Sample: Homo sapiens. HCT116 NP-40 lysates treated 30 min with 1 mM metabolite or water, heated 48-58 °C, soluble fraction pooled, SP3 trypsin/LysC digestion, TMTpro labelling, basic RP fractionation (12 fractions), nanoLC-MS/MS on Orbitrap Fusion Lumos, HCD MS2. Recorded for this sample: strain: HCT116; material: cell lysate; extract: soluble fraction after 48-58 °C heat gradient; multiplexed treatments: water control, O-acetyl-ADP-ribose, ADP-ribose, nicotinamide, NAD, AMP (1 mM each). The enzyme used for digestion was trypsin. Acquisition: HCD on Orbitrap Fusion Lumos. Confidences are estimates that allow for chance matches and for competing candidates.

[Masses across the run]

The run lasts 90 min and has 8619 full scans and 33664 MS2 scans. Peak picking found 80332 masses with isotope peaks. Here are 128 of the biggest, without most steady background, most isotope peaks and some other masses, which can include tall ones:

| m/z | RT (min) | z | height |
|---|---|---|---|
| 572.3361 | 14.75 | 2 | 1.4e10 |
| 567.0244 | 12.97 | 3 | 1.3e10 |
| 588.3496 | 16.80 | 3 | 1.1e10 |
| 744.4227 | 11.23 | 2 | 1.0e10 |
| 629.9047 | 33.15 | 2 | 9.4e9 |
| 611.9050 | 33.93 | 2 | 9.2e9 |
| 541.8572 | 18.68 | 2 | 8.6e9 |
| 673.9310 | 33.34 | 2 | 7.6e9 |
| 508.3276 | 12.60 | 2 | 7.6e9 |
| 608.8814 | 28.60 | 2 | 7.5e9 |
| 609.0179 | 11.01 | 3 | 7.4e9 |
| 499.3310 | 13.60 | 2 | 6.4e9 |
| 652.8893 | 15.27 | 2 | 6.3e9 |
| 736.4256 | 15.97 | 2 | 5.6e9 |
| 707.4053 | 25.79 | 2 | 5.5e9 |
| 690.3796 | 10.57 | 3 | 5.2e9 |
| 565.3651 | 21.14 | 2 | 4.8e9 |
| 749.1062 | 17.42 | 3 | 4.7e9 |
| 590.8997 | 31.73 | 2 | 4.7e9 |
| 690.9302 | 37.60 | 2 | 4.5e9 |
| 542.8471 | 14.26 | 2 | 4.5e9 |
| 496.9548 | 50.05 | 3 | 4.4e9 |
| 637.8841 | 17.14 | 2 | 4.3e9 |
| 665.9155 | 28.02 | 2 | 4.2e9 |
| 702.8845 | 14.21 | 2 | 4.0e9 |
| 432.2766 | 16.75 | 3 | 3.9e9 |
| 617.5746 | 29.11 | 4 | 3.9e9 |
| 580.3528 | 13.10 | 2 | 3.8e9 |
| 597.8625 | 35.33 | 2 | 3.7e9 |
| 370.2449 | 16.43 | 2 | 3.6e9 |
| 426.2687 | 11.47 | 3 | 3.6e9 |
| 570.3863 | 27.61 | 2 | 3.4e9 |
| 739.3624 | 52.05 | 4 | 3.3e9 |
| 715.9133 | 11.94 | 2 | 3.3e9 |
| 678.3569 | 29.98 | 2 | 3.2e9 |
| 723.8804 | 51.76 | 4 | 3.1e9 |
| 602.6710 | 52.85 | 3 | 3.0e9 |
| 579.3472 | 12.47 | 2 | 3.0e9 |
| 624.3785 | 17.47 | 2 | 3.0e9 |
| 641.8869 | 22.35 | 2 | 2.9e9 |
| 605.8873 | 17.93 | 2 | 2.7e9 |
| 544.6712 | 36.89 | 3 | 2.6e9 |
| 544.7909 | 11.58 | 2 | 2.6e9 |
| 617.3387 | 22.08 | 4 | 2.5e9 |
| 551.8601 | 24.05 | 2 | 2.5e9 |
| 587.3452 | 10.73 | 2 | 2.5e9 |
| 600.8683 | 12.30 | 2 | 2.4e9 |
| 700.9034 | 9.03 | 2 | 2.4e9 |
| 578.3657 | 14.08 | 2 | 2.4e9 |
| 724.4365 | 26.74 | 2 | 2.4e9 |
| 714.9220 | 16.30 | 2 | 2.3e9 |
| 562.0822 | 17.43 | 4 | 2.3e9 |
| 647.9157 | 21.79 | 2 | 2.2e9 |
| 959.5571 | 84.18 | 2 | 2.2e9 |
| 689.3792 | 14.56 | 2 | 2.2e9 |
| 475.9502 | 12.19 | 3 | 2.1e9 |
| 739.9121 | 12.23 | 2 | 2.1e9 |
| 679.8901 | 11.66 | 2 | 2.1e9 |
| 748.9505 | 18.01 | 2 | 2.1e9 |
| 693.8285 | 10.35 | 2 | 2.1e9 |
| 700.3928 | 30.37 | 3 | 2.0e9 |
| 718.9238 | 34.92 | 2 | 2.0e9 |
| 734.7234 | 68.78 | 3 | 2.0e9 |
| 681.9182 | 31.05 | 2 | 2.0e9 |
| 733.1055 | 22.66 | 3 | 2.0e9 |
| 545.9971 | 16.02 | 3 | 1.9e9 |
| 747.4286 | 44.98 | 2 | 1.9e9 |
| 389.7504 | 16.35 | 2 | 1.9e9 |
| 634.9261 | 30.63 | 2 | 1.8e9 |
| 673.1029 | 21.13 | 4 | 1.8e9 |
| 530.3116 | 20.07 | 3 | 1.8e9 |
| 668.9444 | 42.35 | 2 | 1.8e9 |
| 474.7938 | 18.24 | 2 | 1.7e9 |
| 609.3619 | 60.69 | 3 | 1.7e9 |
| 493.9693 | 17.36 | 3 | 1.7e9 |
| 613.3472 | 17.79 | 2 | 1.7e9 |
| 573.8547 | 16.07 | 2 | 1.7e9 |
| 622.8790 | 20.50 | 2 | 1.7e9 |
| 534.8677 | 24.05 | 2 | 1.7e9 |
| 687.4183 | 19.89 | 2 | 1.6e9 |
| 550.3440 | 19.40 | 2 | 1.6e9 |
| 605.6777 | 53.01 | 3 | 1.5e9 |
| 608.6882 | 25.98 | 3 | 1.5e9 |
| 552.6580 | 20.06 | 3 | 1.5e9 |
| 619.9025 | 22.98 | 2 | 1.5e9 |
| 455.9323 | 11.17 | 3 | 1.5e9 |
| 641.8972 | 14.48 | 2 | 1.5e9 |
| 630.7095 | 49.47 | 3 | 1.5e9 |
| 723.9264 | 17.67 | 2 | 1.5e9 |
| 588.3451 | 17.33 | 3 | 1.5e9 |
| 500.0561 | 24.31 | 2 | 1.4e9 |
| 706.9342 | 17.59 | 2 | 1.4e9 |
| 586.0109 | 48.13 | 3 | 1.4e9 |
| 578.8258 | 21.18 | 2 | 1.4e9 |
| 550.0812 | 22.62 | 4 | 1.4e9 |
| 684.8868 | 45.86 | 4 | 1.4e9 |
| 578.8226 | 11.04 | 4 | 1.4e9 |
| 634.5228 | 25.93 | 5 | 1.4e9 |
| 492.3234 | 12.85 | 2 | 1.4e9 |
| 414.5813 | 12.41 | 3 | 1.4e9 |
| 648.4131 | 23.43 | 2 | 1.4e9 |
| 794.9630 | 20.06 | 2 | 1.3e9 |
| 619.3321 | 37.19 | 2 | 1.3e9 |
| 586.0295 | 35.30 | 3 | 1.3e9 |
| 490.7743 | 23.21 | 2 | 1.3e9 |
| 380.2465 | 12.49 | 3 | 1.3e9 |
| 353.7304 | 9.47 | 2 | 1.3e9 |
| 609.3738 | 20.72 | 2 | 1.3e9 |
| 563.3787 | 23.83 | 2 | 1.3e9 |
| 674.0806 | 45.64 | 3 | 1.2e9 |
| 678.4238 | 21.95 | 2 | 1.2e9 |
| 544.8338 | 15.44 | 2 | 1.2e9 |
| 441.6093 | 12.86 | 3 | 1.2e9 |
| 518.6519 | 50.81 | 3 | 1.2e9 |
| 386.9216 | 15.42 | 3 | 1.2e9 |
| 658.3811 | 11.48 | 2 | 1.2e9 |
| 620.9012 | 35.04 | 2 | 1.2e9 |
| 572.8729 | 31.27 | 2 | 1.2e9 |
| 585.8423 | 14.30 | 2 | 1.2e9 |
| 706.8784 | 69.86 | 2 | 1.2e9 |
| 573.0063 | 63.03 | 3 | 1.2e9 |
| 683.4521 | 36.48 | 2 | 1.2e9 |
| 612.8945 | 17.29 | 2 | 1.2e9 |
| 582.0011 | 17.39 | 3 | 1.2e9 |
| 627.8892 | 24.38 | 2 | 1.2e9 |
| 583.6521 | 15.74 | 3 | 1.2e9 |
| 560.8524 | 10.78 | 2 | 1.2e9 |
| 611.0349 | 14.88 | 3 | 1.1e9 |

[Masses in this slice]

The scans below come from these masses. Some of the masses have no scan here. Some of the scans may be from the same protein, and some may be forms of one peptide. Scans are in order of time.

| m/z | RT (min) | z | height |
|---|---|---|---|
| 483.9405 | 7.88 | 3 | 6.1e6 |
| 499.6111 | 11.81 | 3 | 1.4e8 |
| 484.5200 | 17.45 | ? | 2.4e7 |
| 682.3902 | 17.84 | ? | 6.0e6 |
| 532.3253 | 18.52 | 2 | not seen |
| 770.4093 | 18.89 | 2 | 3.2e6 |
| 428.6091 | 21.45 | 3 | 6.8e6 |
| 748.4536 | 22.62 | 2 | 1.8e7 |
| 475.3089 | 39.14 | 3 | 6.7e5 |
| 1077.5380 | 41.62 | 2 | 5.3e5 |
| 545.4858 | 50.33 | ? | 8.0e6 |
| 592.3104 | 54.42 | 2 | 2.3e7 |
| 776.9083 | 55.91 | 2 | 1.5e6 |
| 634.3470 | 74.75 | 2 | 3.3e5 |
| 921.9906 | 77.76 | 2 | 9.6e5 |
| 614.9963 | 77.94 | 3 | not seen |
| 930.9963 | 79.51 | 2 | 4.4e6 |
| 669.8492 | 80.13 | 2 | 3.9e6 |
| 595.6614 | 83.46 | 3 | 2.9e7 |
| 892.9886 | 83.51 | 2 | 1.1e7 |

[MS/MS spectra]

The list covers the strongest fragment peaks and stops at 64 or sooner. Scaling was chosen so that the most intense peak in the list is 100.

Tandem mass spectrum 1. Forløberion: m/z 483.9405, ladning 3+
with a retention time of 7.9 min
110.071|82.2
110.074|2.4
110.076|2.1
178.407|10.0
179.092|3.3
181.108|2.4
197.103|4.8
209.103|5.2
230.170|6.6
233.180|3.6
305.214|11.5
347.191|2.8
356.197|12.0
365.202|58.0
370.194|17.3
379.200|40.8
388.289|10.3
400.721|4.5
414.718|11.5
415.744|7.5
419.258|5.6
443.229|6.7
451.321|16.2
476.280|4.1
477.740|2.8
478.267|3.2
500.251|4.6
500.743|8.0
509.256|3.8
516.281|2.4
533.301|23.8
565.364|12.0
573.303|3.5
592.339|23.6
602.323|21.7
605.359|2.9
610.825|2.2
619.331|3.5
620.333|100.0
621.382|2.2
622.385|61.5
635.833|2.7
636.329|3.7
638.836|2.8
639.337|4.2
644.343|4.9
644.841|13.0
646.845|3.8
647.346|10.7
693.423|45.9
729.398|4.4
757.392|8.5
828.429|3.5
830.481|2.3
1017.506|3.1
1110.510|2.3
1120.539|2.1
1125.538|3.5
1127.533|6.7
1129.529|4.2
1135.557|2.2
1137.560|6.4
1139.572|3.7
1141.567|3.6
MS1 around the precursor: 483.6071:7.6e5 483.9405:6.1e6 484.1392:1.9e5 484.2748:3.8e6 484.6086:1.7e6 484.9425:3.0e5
Top hit: (+304.21)-NGGSHAGNK(+304.21) (confidence 99%)
Peak labels: 451.321 is y1+, 565.364 is y2+, 622.385 is y3+, 693.423 is y4+, 830.481 is y5+, 415.744 is y5++, 516.281 is y8++, 419.258 is b1+, 476.280 is b2+, 533.301 is b3+, 620.333 is b4+, 757.392 is b5+, 379.200 is b5++, 828.429 is b6+, 414.718 is b6++, 443.229 is b7++, 500.251 is b8++, 605.359 is y3-NH3+, 602.323 is b4-H2O+, 370.194 is b5-H2O++, 592.339 is a4+, 729.398 is a5+, 478.267 is precursor-NH3+++, 181.108 is internal-HA-CO, 209.103 is internal-HA, 110.071 is immonium H, 305.214 is whole tag

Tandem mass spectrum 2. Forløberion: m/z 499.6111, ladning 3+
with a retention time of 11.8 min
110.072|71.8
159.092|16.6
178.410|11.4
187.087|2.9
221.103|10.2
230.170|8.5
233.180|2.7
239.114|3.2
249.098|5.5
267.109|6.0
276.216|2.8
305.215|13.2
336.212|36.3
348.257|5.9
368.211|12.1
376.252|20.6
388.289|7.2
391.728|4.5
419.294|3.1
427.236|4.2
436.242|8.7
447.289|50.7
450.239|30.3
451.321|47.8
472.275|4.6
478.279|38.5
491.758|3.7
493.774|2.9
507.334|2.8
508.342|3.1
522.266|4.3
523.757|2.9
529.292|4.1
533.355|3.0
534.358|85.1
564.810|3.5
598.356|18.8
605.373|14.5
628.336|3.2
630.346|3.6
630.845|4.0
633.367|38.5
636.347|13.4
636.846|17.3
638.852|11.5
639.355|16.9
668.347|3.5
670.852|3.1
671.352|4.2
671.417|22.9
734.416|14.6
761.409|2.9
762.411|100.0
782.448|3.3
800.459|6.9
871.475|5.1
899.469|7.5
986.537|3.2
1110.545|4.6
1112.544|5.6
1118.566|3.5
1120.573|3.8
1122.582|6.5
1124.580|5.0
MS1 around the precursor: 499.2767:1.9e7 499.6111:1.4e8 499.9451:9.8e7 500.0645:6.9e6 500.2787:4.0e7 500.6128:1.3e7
Top hit: (+304.21)-AAWEHM(+15.99)K(+304.21) (confidence 99%)
Peak labels: 451.321 is y1+, 598.356 is y2+, 368.211 is y3++, 376.252 is b1+, 447.289 is b2+, 633.367 is b3+, 762.411 is b4+, 899.469 is b5+, 450.239 is b5++, 523.757 is b6++, 534.358 is y2-CH4SO+, 671.417 is y3-CH4SO+, 336.212 is y3-CH4SO++, 800.459 is y4-CH4SO+, 986.537 is y5-CH4SO+, 348.257 is a1+, 419.294 is a2+, 605.373 is a3+, 734.416 is a4+, 871.475 is a5+, 478.279 is precursor-CH4SO+++, 239.114 is internal-EH-CO, 249.098 is internal-EH-H2O, 267.109 is internal-EH, 110.072 is immonium H, 159.092 is immonium W, 305.215 is whole tag

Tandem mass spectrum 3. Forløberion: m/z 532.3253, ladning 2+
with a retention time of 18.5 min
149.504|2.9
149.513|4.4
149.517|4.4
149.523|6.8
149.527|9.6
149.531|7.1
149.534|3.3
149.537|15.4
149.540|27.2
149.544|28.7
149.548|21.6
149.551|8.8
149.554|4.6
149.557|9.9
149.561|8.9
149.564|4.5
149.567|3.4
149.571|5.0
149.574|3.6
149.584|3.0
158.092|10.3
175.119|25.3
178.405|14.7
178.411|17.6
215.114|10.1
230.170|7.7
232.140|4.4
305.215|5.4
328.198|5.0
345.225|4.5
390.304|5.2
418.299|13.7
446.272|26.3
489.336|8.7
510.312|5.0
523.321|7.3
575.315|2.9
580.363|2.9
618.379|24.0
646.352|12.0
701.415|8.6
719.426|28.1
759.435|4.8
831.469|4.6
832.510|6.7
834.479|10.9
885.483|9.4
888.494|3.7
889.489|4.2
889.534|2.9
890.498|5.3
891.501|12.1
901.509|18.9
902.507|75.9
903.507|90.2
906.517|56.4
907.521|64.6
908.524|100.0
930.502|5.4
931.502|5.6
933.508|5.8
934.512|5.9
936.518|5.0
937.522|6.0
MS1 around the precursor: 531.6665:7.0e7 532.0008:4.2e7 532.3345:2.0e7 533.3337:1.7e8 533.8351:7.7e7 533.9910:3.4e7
Top hit: (+304.21)-LAETLGR (confidence 98%)
Peak labels: 175.119 is y1+, 232.140 is y2+, 345.225 is y3+, 446.272 is y4+, 575.315 is y5+, 646.352 is y6+, 418.299 is b1+, 489.336 is b2+, 618.379 is b3+, 719.426 is b4+, 832.510 is b5+, 889.534 is b6+, 158.092 is y1-NH3+, 215.114 is y2-NH3+, 328.198 is y3-NH3+, 701.415 is b4-H2O+, 390.304 is a1+, 523.321 is precursor-H2O++, 305.215 is whole tag

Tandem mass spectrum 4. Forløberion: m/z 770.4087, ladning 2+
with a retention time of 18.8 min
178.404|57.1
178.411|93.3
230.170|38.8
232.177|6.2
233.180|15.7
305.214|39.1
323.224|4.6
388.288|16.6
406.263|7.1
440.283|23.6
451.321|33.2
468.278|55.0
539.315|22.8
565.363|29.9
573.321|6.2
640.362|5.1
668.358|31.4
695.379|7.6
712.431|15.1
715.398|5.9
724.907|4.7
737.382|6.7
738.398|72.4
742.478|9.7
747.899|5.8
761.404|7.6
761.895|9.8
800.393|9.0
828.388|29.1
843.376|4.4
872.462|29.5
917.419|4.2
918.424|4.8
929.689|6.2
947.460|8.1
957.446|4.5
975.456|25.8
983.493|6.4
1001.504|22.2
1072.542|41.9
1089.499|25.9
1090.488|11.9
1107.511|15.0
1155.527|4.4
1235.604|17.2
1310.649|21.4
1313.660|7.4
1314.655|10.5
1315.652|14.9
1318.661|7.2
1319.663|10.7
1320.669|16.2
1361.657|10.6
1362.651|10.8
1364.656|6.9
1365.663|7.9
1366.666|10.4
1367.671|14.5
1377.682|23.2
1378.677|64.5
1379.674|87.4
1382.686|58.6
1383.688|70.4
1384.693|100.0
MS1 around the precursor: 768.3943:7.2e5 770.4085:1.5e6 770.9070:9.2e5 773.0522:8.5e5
Top hit: (+304.21)-YAEC(+57.02)FNK(+304.21) (confidence 99%)
Peak labels: 451.321 is y1+, 565.363 is y2+, 712.431 is y3+, 872.462 is y4+, 1001.504 is y5+, 1072.542 is y6+, 468.278 is b1+, 539.315 is b2+, 668.358 is b3+, 828.388 is b4+, 975.456 is b5+, 1089.499 is b6+, 983.493 is y5-H2O+, 957.446 is b5-H2O+, 440.283 is a1+, 640.362 is a3+, 800.393 is a4+, 947.460 is a5+, 761.404 is precursor-H2O++, 761.895 is precursor-NH3++, 305.214 is whole tag

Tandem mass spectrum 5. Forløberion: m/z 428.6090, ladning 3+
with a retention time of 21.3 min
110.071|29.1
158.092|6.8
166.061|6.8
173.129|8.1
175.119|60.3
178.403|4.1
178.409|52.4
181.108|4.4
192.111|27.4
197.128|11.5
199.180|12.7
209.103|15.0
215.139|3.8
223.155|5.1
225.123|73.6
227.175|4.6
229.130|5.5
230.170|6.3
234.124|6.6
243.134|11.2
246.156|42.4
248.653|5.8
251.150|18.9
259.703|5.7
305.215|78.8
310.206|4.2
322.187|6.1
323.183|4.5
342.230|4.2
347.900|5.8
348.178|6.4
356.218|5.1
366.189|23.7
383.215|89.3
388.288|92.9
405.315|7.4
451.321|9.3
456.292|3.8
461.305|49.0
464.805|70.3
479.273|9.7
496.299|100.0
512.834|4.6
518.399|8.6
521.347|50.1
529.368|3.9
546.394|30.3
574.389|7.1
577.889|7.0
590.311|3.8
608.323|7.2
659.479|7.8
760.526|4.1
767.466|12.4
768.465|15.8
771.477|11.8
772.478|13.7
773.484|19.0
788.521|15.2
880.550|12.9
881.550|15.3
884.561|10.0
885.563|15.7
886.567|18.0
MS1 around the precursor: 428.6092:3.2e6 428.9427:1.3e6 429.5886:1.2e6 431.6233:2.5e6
Top hit: (+42.01)-SILK(+304.21)IHAR (confidence 99%)
Peak labels: 175.119 is y1+, 246.156 is y2+, 383.215 is y3+, 192.111 is y3++, 496.299 is y4+, 248.653 is y4++, 464.805 is y5++, 310.206 is y5+++, 521.347 is y6++, 347.900 is y6+++, 577.889 is y7++, 243.134 is b2+, 356.218 is b3+, 788.521 is b4+, 158.092 is y1-NH3+, 229.130 is y2-NH3+, 366.189 is y3-NH3+, 479.273 is y4-NH3+, 456.292 is y5-NH3++, 512.834 is y6-NH3++, 225.123 is b2-H2O+, 215.139 is a2+, 760.526 is a4+, 181.108 is internal-HA-CO, 199.180 is internal-IL-CO, 209.103 is internal-HA, 223.155 is internal-IH-CO, 227.175 is internal-IL, 251.150 is internal-IH, 322.187 is internal-IHA, 518.399 is internal-LK(+304.21)-CO, 546.394 is internal-LK(+304.21), 659.479 is internal-ILK(+304.21), 110.071 is immonium H, 305.215 is whole tag

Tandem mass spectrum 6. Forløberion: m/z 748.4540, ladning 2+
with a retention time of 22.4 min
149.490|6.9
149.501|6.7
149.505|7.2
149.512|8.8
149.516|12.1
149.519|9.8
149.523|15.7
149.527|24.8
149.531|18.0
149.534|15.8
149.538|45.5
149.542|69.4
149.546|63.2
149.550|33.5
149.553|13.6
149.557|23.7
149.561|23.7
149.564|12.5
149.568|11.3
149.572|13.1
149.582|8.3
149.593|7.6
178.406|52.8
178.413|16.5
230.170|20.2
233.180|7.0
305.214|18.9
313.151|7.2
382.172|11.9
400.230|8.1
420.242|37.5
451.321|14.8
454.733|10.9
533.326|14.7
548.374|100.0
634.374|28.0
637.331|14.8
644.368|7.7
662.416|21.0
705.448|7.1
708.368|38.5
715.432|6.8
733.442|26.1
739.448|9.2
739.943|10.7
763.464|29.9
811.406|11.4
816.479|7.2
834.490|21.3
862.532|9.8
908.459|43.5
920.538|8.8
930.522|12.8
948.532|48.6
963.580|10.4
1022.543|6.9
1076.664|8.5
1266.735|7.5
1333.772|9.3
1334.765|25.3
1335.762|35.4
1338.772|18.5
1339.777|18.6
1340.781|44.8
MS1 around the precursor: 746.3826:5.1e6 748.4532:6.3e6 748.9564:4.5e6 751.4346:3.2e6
Top hit: (+304.21)-DLTVTNPK(+304.21) (confidence 99%)
Peak labels: 451.321 is y1+, 548.374 is y2+, 662.416 is y3+, 763.464 is y4+, 862.532 is y5+, 963.580 is y6+, 1076.664 is y7+, 420.242 is b1+, 533.326 is b2+, 634.374 is b3+, 733.442 is b4+, 834.490 is b5+, 948.532 is b6+, 715.432 is b4-H2O+, 816.479 is b5-H2O+, 930.522 is b6-H2O+, 705.448 is a4+, 920.538 is a6+, 739.448 is precursor-H2O++, 739.943 is precursor-NH3++, 313.151 is internal-TNP, 305.214 is whole tag

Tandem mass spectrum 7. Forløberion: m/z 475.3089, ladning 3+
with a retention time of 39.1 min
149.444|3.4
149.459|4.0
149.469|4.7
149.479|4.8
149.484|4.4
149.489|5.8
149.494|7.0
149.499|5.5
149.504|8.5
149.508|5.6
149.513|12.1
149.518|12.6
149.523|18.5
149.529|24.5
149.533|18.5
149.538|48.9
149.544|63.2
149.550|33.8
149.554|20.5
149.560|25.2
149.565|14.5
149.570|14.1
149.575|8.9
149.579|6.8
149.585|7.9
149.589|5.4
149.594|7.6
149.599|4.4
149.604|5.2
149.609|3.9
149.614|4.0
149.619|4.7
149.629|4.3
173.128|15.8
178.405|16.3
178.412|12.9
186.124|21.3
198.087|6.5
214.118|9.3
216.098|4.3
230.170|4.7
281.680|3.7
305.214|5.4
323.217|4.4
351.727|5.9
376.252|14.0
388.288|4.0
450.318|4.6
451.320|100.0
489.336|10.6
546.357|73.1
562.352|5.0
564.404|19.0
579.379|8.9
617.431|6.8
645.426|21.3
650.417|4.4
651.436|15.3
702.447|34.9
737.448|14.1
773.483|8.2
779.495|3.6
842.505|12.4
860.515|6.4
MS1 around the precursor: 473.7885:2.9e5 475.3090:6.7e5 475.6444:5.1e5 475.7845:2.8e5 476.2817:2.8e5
Top hit: (+304.21)-ALGVGASIK(+304.21) (confidence 99%)
Peak labels: 451.320 is y1+, 564.404 is y2+, 651.436 is y3+, 779.495 is y5+, 376.252 is b1+, 489.336 is b2+, 546.357 is b3+, 645.426 is b4+, 702.447 is b5+, 773.483 is b6+, 860.515 is b7+, 842.505 is b7-H2O+, 617.431 is a4+, 198.087 is internal-GAS-H2O, 214.118 is internal-GVG, 216.098 is internal-GAS, 305.214 is whole tag

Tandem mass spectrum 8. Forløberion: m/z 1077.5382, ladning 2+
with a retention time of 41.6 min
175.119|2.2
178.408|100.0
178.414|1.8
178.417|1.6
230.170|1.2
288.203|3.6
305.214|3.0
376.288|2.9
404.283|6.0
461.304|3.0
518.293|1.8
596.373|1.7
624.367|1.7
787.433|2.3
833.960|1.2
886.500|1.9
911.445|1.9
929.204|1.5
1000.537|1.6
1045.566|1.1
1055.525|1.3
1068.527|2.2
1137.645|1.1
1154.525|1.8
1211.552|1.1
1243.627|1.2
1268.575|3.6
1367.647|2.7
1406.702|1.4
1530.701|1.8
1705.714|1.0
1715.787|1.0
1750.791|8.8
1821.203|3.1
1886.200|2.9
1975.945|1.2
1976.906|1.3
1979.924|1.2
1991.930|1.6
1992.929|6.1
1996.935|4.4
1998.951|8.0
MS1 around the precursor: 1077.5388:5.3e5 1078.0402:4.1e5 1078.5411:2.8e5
Top hit: (+304.21)-VGYYVNNEYTETELR (confidence 99%)
Peak labels: 175.119 is y1+, 288.203 is y2+, 518.293 is y4+, 911.445 is y7+, 1154.525 is y9+, 1268.575 is y10+, 1367.647 is y11+, 1530.701 is y12+, 1750.791 is y14+, 404.283 is b1+, 461.304 is b2+, 624.367 is b3+, 787.433 is b4+, 886.500 is b5+, 1000.537 is b6+, 1243.627 is b8+, 1406.702 is b9+, 376.288 is a1+, 596.373 is a3+, 1068.527 is precursor-H2O++, 305.214 is whole tag

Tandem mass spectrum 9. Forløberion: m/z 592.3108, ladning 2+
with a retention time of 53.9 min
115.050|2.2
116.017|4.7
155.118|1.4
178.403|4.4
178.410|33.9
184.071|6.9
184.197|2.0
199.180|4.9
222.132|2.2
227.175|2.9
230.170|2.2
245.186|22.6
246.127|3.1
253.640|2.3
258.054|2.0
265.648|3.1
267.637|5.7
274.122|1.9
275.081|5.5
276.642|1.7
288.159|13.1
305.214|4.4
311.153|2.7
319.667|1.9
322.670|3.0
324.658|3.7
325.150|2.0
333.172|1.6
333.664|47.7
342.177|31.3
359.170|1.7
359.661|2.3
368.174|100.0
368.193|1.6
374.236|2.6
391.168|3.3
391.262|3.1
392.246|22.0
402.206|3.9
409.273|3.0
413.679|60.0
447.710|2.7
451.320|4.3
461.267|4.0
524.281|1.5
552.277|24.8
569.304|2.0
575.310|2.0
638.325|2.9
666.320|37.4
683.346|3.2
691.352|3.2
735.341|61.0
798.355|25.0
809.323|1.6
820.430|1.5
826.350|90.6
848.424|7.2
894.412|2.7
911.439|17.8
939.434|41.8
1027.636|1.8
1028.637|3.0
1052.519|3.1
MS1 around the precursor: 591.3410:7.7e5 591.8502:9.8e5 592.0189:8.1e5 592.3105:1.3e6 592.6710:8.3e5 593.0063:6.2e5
Top hit: (+304.21)-SC(+57.02)NC(+57.02)LLL (confidence 99%)
Peak labels: 245.186 is y2+, 392.246 is b1+, 552.277 is b2+, 666.320 is b3+, 826.350 is b4+, 939.434 is b5+, 1052.519 is b6+, 227.175 is y2-H2O+, 809.323 is b4-NH3+, 524.281 is a2+, 638.325 is a3+, 798.355 is a4+, 911.439 is a5+, 305.214 is whole tag

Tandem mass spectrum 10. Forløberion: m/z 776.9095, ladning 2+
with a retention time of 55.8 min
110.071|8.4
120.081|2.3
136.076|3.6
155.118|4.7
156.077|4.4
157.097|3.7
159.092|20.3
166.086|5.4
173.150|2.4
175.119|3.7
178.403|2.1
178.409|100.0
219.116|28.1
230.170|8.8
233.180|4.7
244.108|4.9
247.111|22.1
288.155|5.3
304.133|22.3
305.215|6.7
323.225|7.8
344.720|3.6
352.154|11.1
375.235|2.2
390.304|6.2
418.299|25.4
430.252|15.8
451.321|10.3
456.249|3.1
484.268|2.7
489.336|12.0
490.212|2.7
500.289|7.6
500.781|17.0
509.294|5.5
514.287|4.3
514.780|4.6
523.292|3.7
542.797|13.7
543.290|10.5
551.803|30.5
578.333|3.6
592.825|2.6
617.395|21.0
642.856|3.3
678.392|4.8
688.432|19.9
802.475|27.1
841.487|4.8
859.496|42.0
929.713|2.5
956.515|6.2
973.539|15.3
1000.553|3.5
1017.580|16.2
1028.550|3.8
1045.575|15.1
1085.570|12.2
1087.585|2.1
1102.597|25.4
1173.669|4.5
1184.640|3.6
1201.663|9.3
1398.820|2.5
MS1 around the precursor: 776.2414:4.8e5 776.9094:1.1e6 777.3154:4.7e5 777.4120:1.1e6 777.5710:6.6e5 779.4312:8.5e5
Top hit: (+304.21)-LAQANGWGVM(+15.99)VS (confidence 99%)
Peak labels: 352.154 is y3+, 418.299 is b1+, 489.336 is b2+, 617.395 is b3+, 688.432 is b4+, 802.475 is b5+, 859.496 is b6+, 1045.575 is b7+, 1102.597 is b8+, 1201.663 is b9+, 288.155 is y3-CH4SO+, 841.487 is b6-H2O+, 1028.550 is b7-NH3+, 1085.570 is b8-NH3+, 1184.640 is b9-NH3+, 390.304 is a1+, 1017.580 is a7+, 1173.669 is a9+, 304.133 is internal-GVM(+15.99), 490.212 is internal-WGVM(+15.99), 159.092 is immonium W, 305.215 is whole tag

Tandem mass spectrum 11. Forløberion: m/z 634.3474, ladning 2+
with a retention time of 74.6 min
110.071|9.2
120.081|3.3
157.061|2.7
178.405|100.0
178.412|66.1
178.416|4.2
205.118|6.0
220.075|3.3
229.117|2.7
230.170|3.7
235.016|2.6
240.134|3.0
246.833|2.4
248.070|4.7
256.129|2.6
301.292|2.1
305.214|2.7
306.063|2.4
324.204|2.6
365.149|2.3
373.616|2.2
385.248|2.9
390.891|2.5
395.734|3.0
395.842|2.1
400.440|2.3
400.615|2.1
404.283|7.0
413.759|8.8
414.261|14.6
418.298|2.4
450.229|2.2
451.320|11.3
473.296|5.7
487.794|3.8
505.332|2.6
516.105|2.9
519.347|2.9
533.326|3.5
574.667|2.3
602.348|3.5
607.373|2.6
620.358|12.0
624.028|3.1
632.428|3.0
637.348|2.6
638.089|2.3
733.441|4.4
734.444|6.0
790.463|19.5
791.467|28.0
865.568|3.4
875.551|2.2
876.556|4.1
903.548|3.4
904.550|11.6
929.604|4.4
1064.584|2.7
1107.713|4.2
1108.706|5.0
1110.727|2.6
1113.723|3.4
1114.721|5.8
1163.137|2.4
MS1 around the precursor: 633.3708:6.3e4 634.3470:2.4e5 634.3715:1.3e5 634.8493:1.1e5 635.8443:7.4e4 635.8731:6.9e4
Top hit: unknown

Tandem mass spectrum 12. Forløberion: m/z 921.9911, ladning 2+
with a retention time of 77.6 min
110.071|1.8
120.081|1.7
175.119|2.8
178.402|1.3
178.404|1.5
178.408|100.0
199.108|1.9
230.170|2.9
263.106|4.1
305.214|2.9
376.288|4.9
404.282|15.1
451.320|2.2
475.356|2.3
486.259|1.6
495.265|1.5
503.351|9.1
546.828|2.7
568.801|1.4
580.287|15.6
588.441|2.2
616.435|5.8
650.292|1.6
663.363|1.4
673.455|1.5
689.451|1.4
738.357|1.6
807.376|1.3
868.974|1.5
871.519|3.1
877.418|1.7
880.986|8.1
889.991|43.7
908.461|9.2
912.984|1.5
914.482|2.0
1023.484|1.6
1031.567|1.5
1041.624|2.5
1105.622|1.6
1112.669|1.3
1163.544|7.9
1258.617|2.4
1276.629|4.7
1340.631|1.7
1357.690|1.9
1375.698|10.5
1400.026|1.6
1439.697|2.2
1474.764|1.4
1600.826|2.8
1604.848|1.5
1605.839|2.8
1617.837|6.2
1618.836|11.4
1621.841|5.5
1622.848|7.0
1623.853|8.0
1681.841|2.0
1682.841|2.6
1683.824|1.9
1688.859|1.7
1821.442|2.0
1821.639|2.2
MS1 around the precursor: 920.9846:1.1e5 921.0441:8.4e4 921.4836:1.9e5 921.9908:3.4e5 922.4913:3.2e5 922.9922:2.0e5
Top hit: (+304.21)-VVIGM(+15.99)DVAASE(-18.01)FFR (confidence 75%); (+304.21)-VVIGM(+15.99)DVAAS(-18.01)EFFR (confidence 10%); other (confidence 15%)
Localization is not certain.
Peak labels (first sequence): 175.119 is y1+, 580.287 is y4+, 738.357 is y6+, 908.461 is y8+, 1023.484 is y9+, 1340.631 is y12+, 1439.697 is y13+, 404.282 is b1+, 503.351 is b2+, 616.435 is b3+, 673.455 is b4+, 1105.622 is b8+, 650.292 is y5-NH3+, 1163.544 is y11-CH4SO+, 1276.629 is y12-CH4SO+, 1375.698 is y13-CH4SO+, 871.519 is b6-CH4SO+, 1041.624 is b8-CH4SO+, 1112.669 is b9-CH4SO+, 376.288 is a1+, 475.356 is a2+, 588.441 is a3+, 889.991 is precursor-CH4SO++, 912.984 is precursor-H2O++, 120.081 is immonium F, 305.214 is whole tag

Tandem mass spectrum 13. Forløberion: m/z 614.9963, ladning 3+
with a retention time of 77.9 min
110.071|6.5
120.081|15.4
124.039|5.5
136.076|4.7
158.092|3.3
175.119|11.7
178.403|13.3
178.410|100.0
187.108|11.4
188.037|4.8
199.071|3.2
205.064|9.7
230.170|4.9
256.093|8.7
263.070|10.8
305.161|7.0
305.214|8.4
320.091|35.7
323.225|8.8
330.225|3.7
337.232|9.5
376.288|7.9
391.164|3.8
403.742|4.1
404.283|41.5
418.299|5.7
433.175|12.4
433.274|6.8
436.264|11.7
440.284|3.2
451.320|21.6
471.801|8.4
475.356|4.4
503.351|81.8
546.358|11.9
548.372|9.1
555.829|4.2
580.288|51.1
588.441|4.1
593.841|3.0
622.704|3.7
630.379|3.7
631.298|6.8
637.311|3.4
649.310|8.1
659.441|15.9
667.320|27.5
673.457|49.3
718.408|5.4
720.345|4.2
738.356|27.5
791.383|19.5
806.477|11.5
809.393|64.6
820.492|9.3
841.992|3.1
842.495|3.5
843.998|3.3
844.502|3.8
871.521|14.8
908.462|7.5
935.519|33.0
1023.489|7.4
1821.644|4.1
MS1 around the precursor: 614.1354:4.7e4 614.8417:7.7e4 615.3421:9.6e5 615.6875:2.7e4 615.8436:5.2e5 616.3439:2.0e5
Top hit: (+304.21)-VVIGM(+15.99)DVAASE(-18.01)FFR (confidence 75%); (+304.21)-VVIGM(+15.99)DVAAS(-18.01)EFFR (confidence 10%)
Localization is not certain.
Peak labels (first sequence): 175.119 is y1+, 580.288 is y4+, 667.320 is y5+, 738.356 is y6+, 809.393 is y7+, 908.462 is y8+, 1023.489 is y9+, 720.345 is y13++, 404.283 is b1+, 503.351 is b2+, 673.457 is b4+, 820.492 is b5+, 935.519 is b6+, 158.092 is y1-NH3+, 305.161 is y2-NH3+, 649.310 is y5-H2O+, 791.383 is y7-H2O+, 871.521 is b6-CH4SO+, 376.288 is a1+, 475.356 is a2+, 588.441 is a3+, 199.071 is internal-SE(-18.01), 205.064 is internal-GM(+15.99), 263.070 is internal-M(+15.99)D, 320.091 is internal-GM(+15.99)D, 433.175 is internal-IGM(+15.99)D, 120.081 is immonium F, 305.214 is whole tag

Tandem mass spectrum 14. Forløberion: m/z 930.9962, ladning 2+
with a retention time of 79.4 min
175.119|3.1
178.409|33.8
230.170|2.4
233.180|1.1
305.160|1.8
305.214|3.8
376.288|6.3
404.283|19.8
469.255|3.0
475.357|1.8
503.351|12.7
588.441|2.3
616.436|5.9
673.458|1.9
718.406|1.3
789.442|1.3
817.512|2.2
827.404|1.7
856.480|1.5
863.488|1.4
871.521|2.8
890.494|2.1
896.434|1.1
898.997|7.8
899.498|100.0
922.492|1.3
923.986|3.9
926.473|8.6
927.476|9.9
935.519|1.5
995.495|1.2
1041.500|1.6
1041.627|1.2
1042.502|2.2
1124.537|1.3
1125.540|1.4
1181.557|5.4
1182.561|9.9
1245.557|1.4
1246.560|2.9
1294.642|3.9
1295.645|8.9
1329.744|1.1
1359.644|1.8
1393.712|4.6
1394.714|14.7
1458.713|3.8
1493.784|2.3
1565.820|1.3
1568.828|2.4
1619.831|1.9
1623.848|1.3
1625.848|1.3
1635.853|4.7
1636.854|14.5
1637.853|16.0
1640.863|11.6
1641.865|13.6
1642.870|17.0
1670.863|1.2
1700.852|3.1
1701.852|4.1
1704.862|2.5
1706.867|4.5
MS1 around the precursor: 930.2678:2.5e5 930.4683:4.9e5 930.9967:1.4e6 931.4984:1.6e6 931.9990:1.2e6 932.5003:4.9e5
Top hit: (+304.21)-VVIGM(+15.99)DVAASEFFR (confidence 99%)
Peak labels: 175.119 is y1+, 469.255 is y3+, 827.404 is y7+, 926.473 is y8+, 1041.500 is y9+, 1245.557 is y11+, 404.283 is b1+, 503.351 is b2+, 616.436 is b3+, 673.458 is b4+, 935.519 is b6+, 305.160 is y2-NH3+, 1124.537 is y10-CH4SO+, 1181.557 is y11-CH4SO+, 1294.642 is y12-CH4SO+, 1393.712 is y13-CH4SO+, 871.521 is b6-CH4SO+, 1041.627 is b8-CH4SO+, 376.288 is a1+, 475.357 is a2+, 588.441 is a3+, 898.997 is precursor-CH4SO++, 305.214 is whole tag, 927.476 is y8+ isotope, 1125.540 is y10-CH4SO+ isotope

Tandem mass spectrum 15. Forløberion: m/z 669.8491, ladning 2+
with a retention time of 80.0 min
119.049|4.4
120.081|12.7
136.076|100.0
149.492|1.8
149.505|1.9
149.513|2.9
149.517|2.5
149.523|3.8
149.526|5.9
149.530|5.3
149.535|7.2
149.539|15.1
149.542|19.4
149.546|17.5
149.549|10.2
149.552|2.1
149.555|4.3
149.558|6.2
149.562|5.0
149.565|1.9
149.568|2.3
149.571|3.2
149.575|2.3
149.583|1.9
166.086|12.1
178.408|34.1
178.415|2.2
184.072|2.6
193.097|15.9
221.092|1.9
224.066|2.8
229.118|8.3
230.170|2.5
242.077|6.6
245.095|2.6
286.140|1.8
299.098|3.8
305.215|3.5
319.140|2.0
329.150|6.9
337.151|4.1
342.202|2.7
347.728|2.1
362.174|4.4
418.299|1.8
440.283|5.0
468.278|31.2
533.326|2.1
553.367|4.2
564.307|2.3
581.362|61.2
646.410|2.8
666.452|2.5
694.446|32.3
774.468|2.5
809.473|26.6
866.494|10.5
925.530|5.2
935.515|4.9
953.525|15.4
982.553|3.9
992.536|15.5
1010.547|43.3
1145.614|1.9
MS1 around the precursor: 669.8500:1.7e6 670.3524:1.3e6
Top hit: (+304.21)-YILDGSGYF (confidence 99%)
Peak labels: 166.086 is y1+, 329.150 is y2+, 468.278 is b1+, 581.362 is b2+, 694.446 is b3+, 809.473 is b4+, 866.494 is b5+, 953.525 is b6+, 1010.547 is b7+, 935.515 is b6-H2O+, 992.536 is b7-H2O+, 440.283 is a1+, 553.367 is a2+, 666.452 is a3+, 925.530 is a6+, 982.553 is a7+, 193.097 is internal-GY-CO, 221.092 is internal-GY, 229.118 is internal-LD, 286.140 is internal-LDG, 342.202 is internal-ILD, 120.081 is immonium F, 136.076 is immonium Y, 305.215 is whole tag

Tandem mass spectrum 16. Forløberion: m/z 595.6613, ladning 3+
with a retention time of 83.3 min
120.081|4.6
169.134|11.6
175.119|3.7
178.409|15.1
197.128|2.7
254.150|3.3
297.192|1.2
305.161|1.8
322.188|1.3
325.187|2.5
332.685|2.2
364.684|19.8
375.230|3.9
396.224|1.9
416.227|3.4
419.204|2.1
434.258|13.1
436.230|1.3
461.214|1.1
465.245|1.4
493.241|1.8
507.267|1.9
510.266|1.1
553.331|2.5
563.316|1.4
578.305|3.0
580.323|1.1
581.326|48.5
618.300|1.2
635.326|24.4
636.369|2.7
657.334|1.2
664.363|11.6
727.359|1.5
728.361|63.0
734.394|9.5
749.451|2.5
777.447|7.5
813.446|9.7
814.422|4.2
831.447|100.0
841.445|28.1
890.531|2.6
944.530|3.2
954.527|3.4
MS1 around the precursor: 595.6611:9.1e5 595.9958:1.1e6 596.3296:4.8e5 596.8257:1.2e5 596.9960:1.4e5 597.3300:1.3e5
Top hit: (+304.21)-EFM(+15.99)ILPVGAANFR (confidence 99%)
Peak labels: 175.119 is y1+, 322.188 is y2+, 436.230 is y3+, 507.267 is y4+, 578.305 is y5+, 635.326 is y6+, 734.394 is y7+, 831.447 is y8+, 416.227 is y8++, 944.530 is y9+, 434.258 is b1+, 581.326 is b2+, 728.361 is b3+, 841.445 is b4+, 954.527 is b5+, 305.161 is y2-NH3+, 419.204 is y3-NH3+, 618.300 is y6-NH3+, 814.422 is y8-NH3+, 563.316 is b2-H2O+, 664.363 is b3-CH4SO+, 777.447 is b4-CH4SO+, 890.531 is b5-CH4SO+, 553.331 is a2+, 813.446 is a4+, 169.134 is internal-PV-CO, 197.128 is internal-PV, 254.150 is internal-PVG, 325.187 is internal-PVGA, 396.224 is internal-PVGAA, 510.266 is internal-PVGAAN, 120.081 is immonium F

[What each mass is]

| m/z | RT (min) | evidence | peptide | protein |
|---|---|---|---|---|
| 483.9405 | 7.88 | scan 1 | (+304.21)-NGGSHAGNK(+304.21) | ENO1 (or a close relative) |
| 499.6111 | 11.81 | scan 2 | (+304.21)-AAWEHM(+15.99)K(+304.21) | HSD17B4 |
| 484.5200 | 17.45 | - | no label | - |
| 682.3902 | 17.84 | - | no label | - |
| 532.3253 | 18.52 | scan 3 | (+304.21)-LAETLGR | LIMS1 |
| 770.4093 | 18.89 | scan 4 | (+304.21)-YAEC(+57.02)FNK(+304.21) | OSBPL9 |
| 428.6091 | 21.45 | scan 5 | (+42.01)-SILK(+304.21)IHAR | ENO1 |
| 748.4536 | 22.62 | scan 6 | (+304.21)-DLTVTNPK(+304.21) | ENO1 (or a close relative) |
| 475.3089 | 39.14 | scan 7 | (+304.21)-ALGVGASIK(+304.21) | HSD17B4 |
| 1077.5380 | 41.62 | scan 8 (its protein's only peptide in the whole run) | (+304.21)-VGYYVNNEYTETELR | ASF1A (rests on one peptide) |
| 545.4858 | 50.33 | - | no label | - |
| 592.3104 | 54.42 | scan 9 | (+304.21)-SC(+57.02)NC(+57.02)LLL | ENO1 |
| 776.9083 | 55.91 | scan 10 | (+304.21)-LAQANGWGVM(+15.99)VS | ENO1 |
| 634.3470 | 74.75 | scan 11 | no label | - |
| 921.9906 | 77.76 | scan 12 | (+304.21)-VVIGM(+15.99)DVAASE(-18.01)FFR (site uncertain) | ENO1 |
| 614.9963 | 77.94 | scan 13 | (+304.21)-VVIGM(+15.99)DVAASE(-18.01)FFR (site uncertain) | ENO1 |
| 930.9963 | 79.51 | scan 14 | (+304.21)-VVIGM(+15.99)DVAASEFFR | ENO1 |
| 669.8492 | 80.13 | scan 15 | (+304.21)-YILDGSGYF | ADI1 |
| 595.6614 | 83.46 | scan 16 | (+304.21)-EFM(+15.99)ILPVGAANFR | ENO1 |
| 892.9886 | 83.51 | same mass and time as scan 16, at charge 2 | (+304.21)-EFM(+15.99)ILPVGAANFR | ENO1 |

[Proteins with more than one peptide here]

- Scans 1, 5, 6, 9, 10, 12, 13, 14 and 16: 7 peptides of Alpha-enolase (ENO1, P06733). These scans cover residues 2-9, 154-162, 167-179, 240-253, 319-326, 336-342 and 359-370 of its 434 residues. 2 of the peptides could also come from a close relative.
- Scans 2 and 7: 2 peptides of Peroxisomal multifunctional enzyme type 2 (HSD17B4, P51659). These scans cover residues 133-139 and 348-356 of its 736 residues.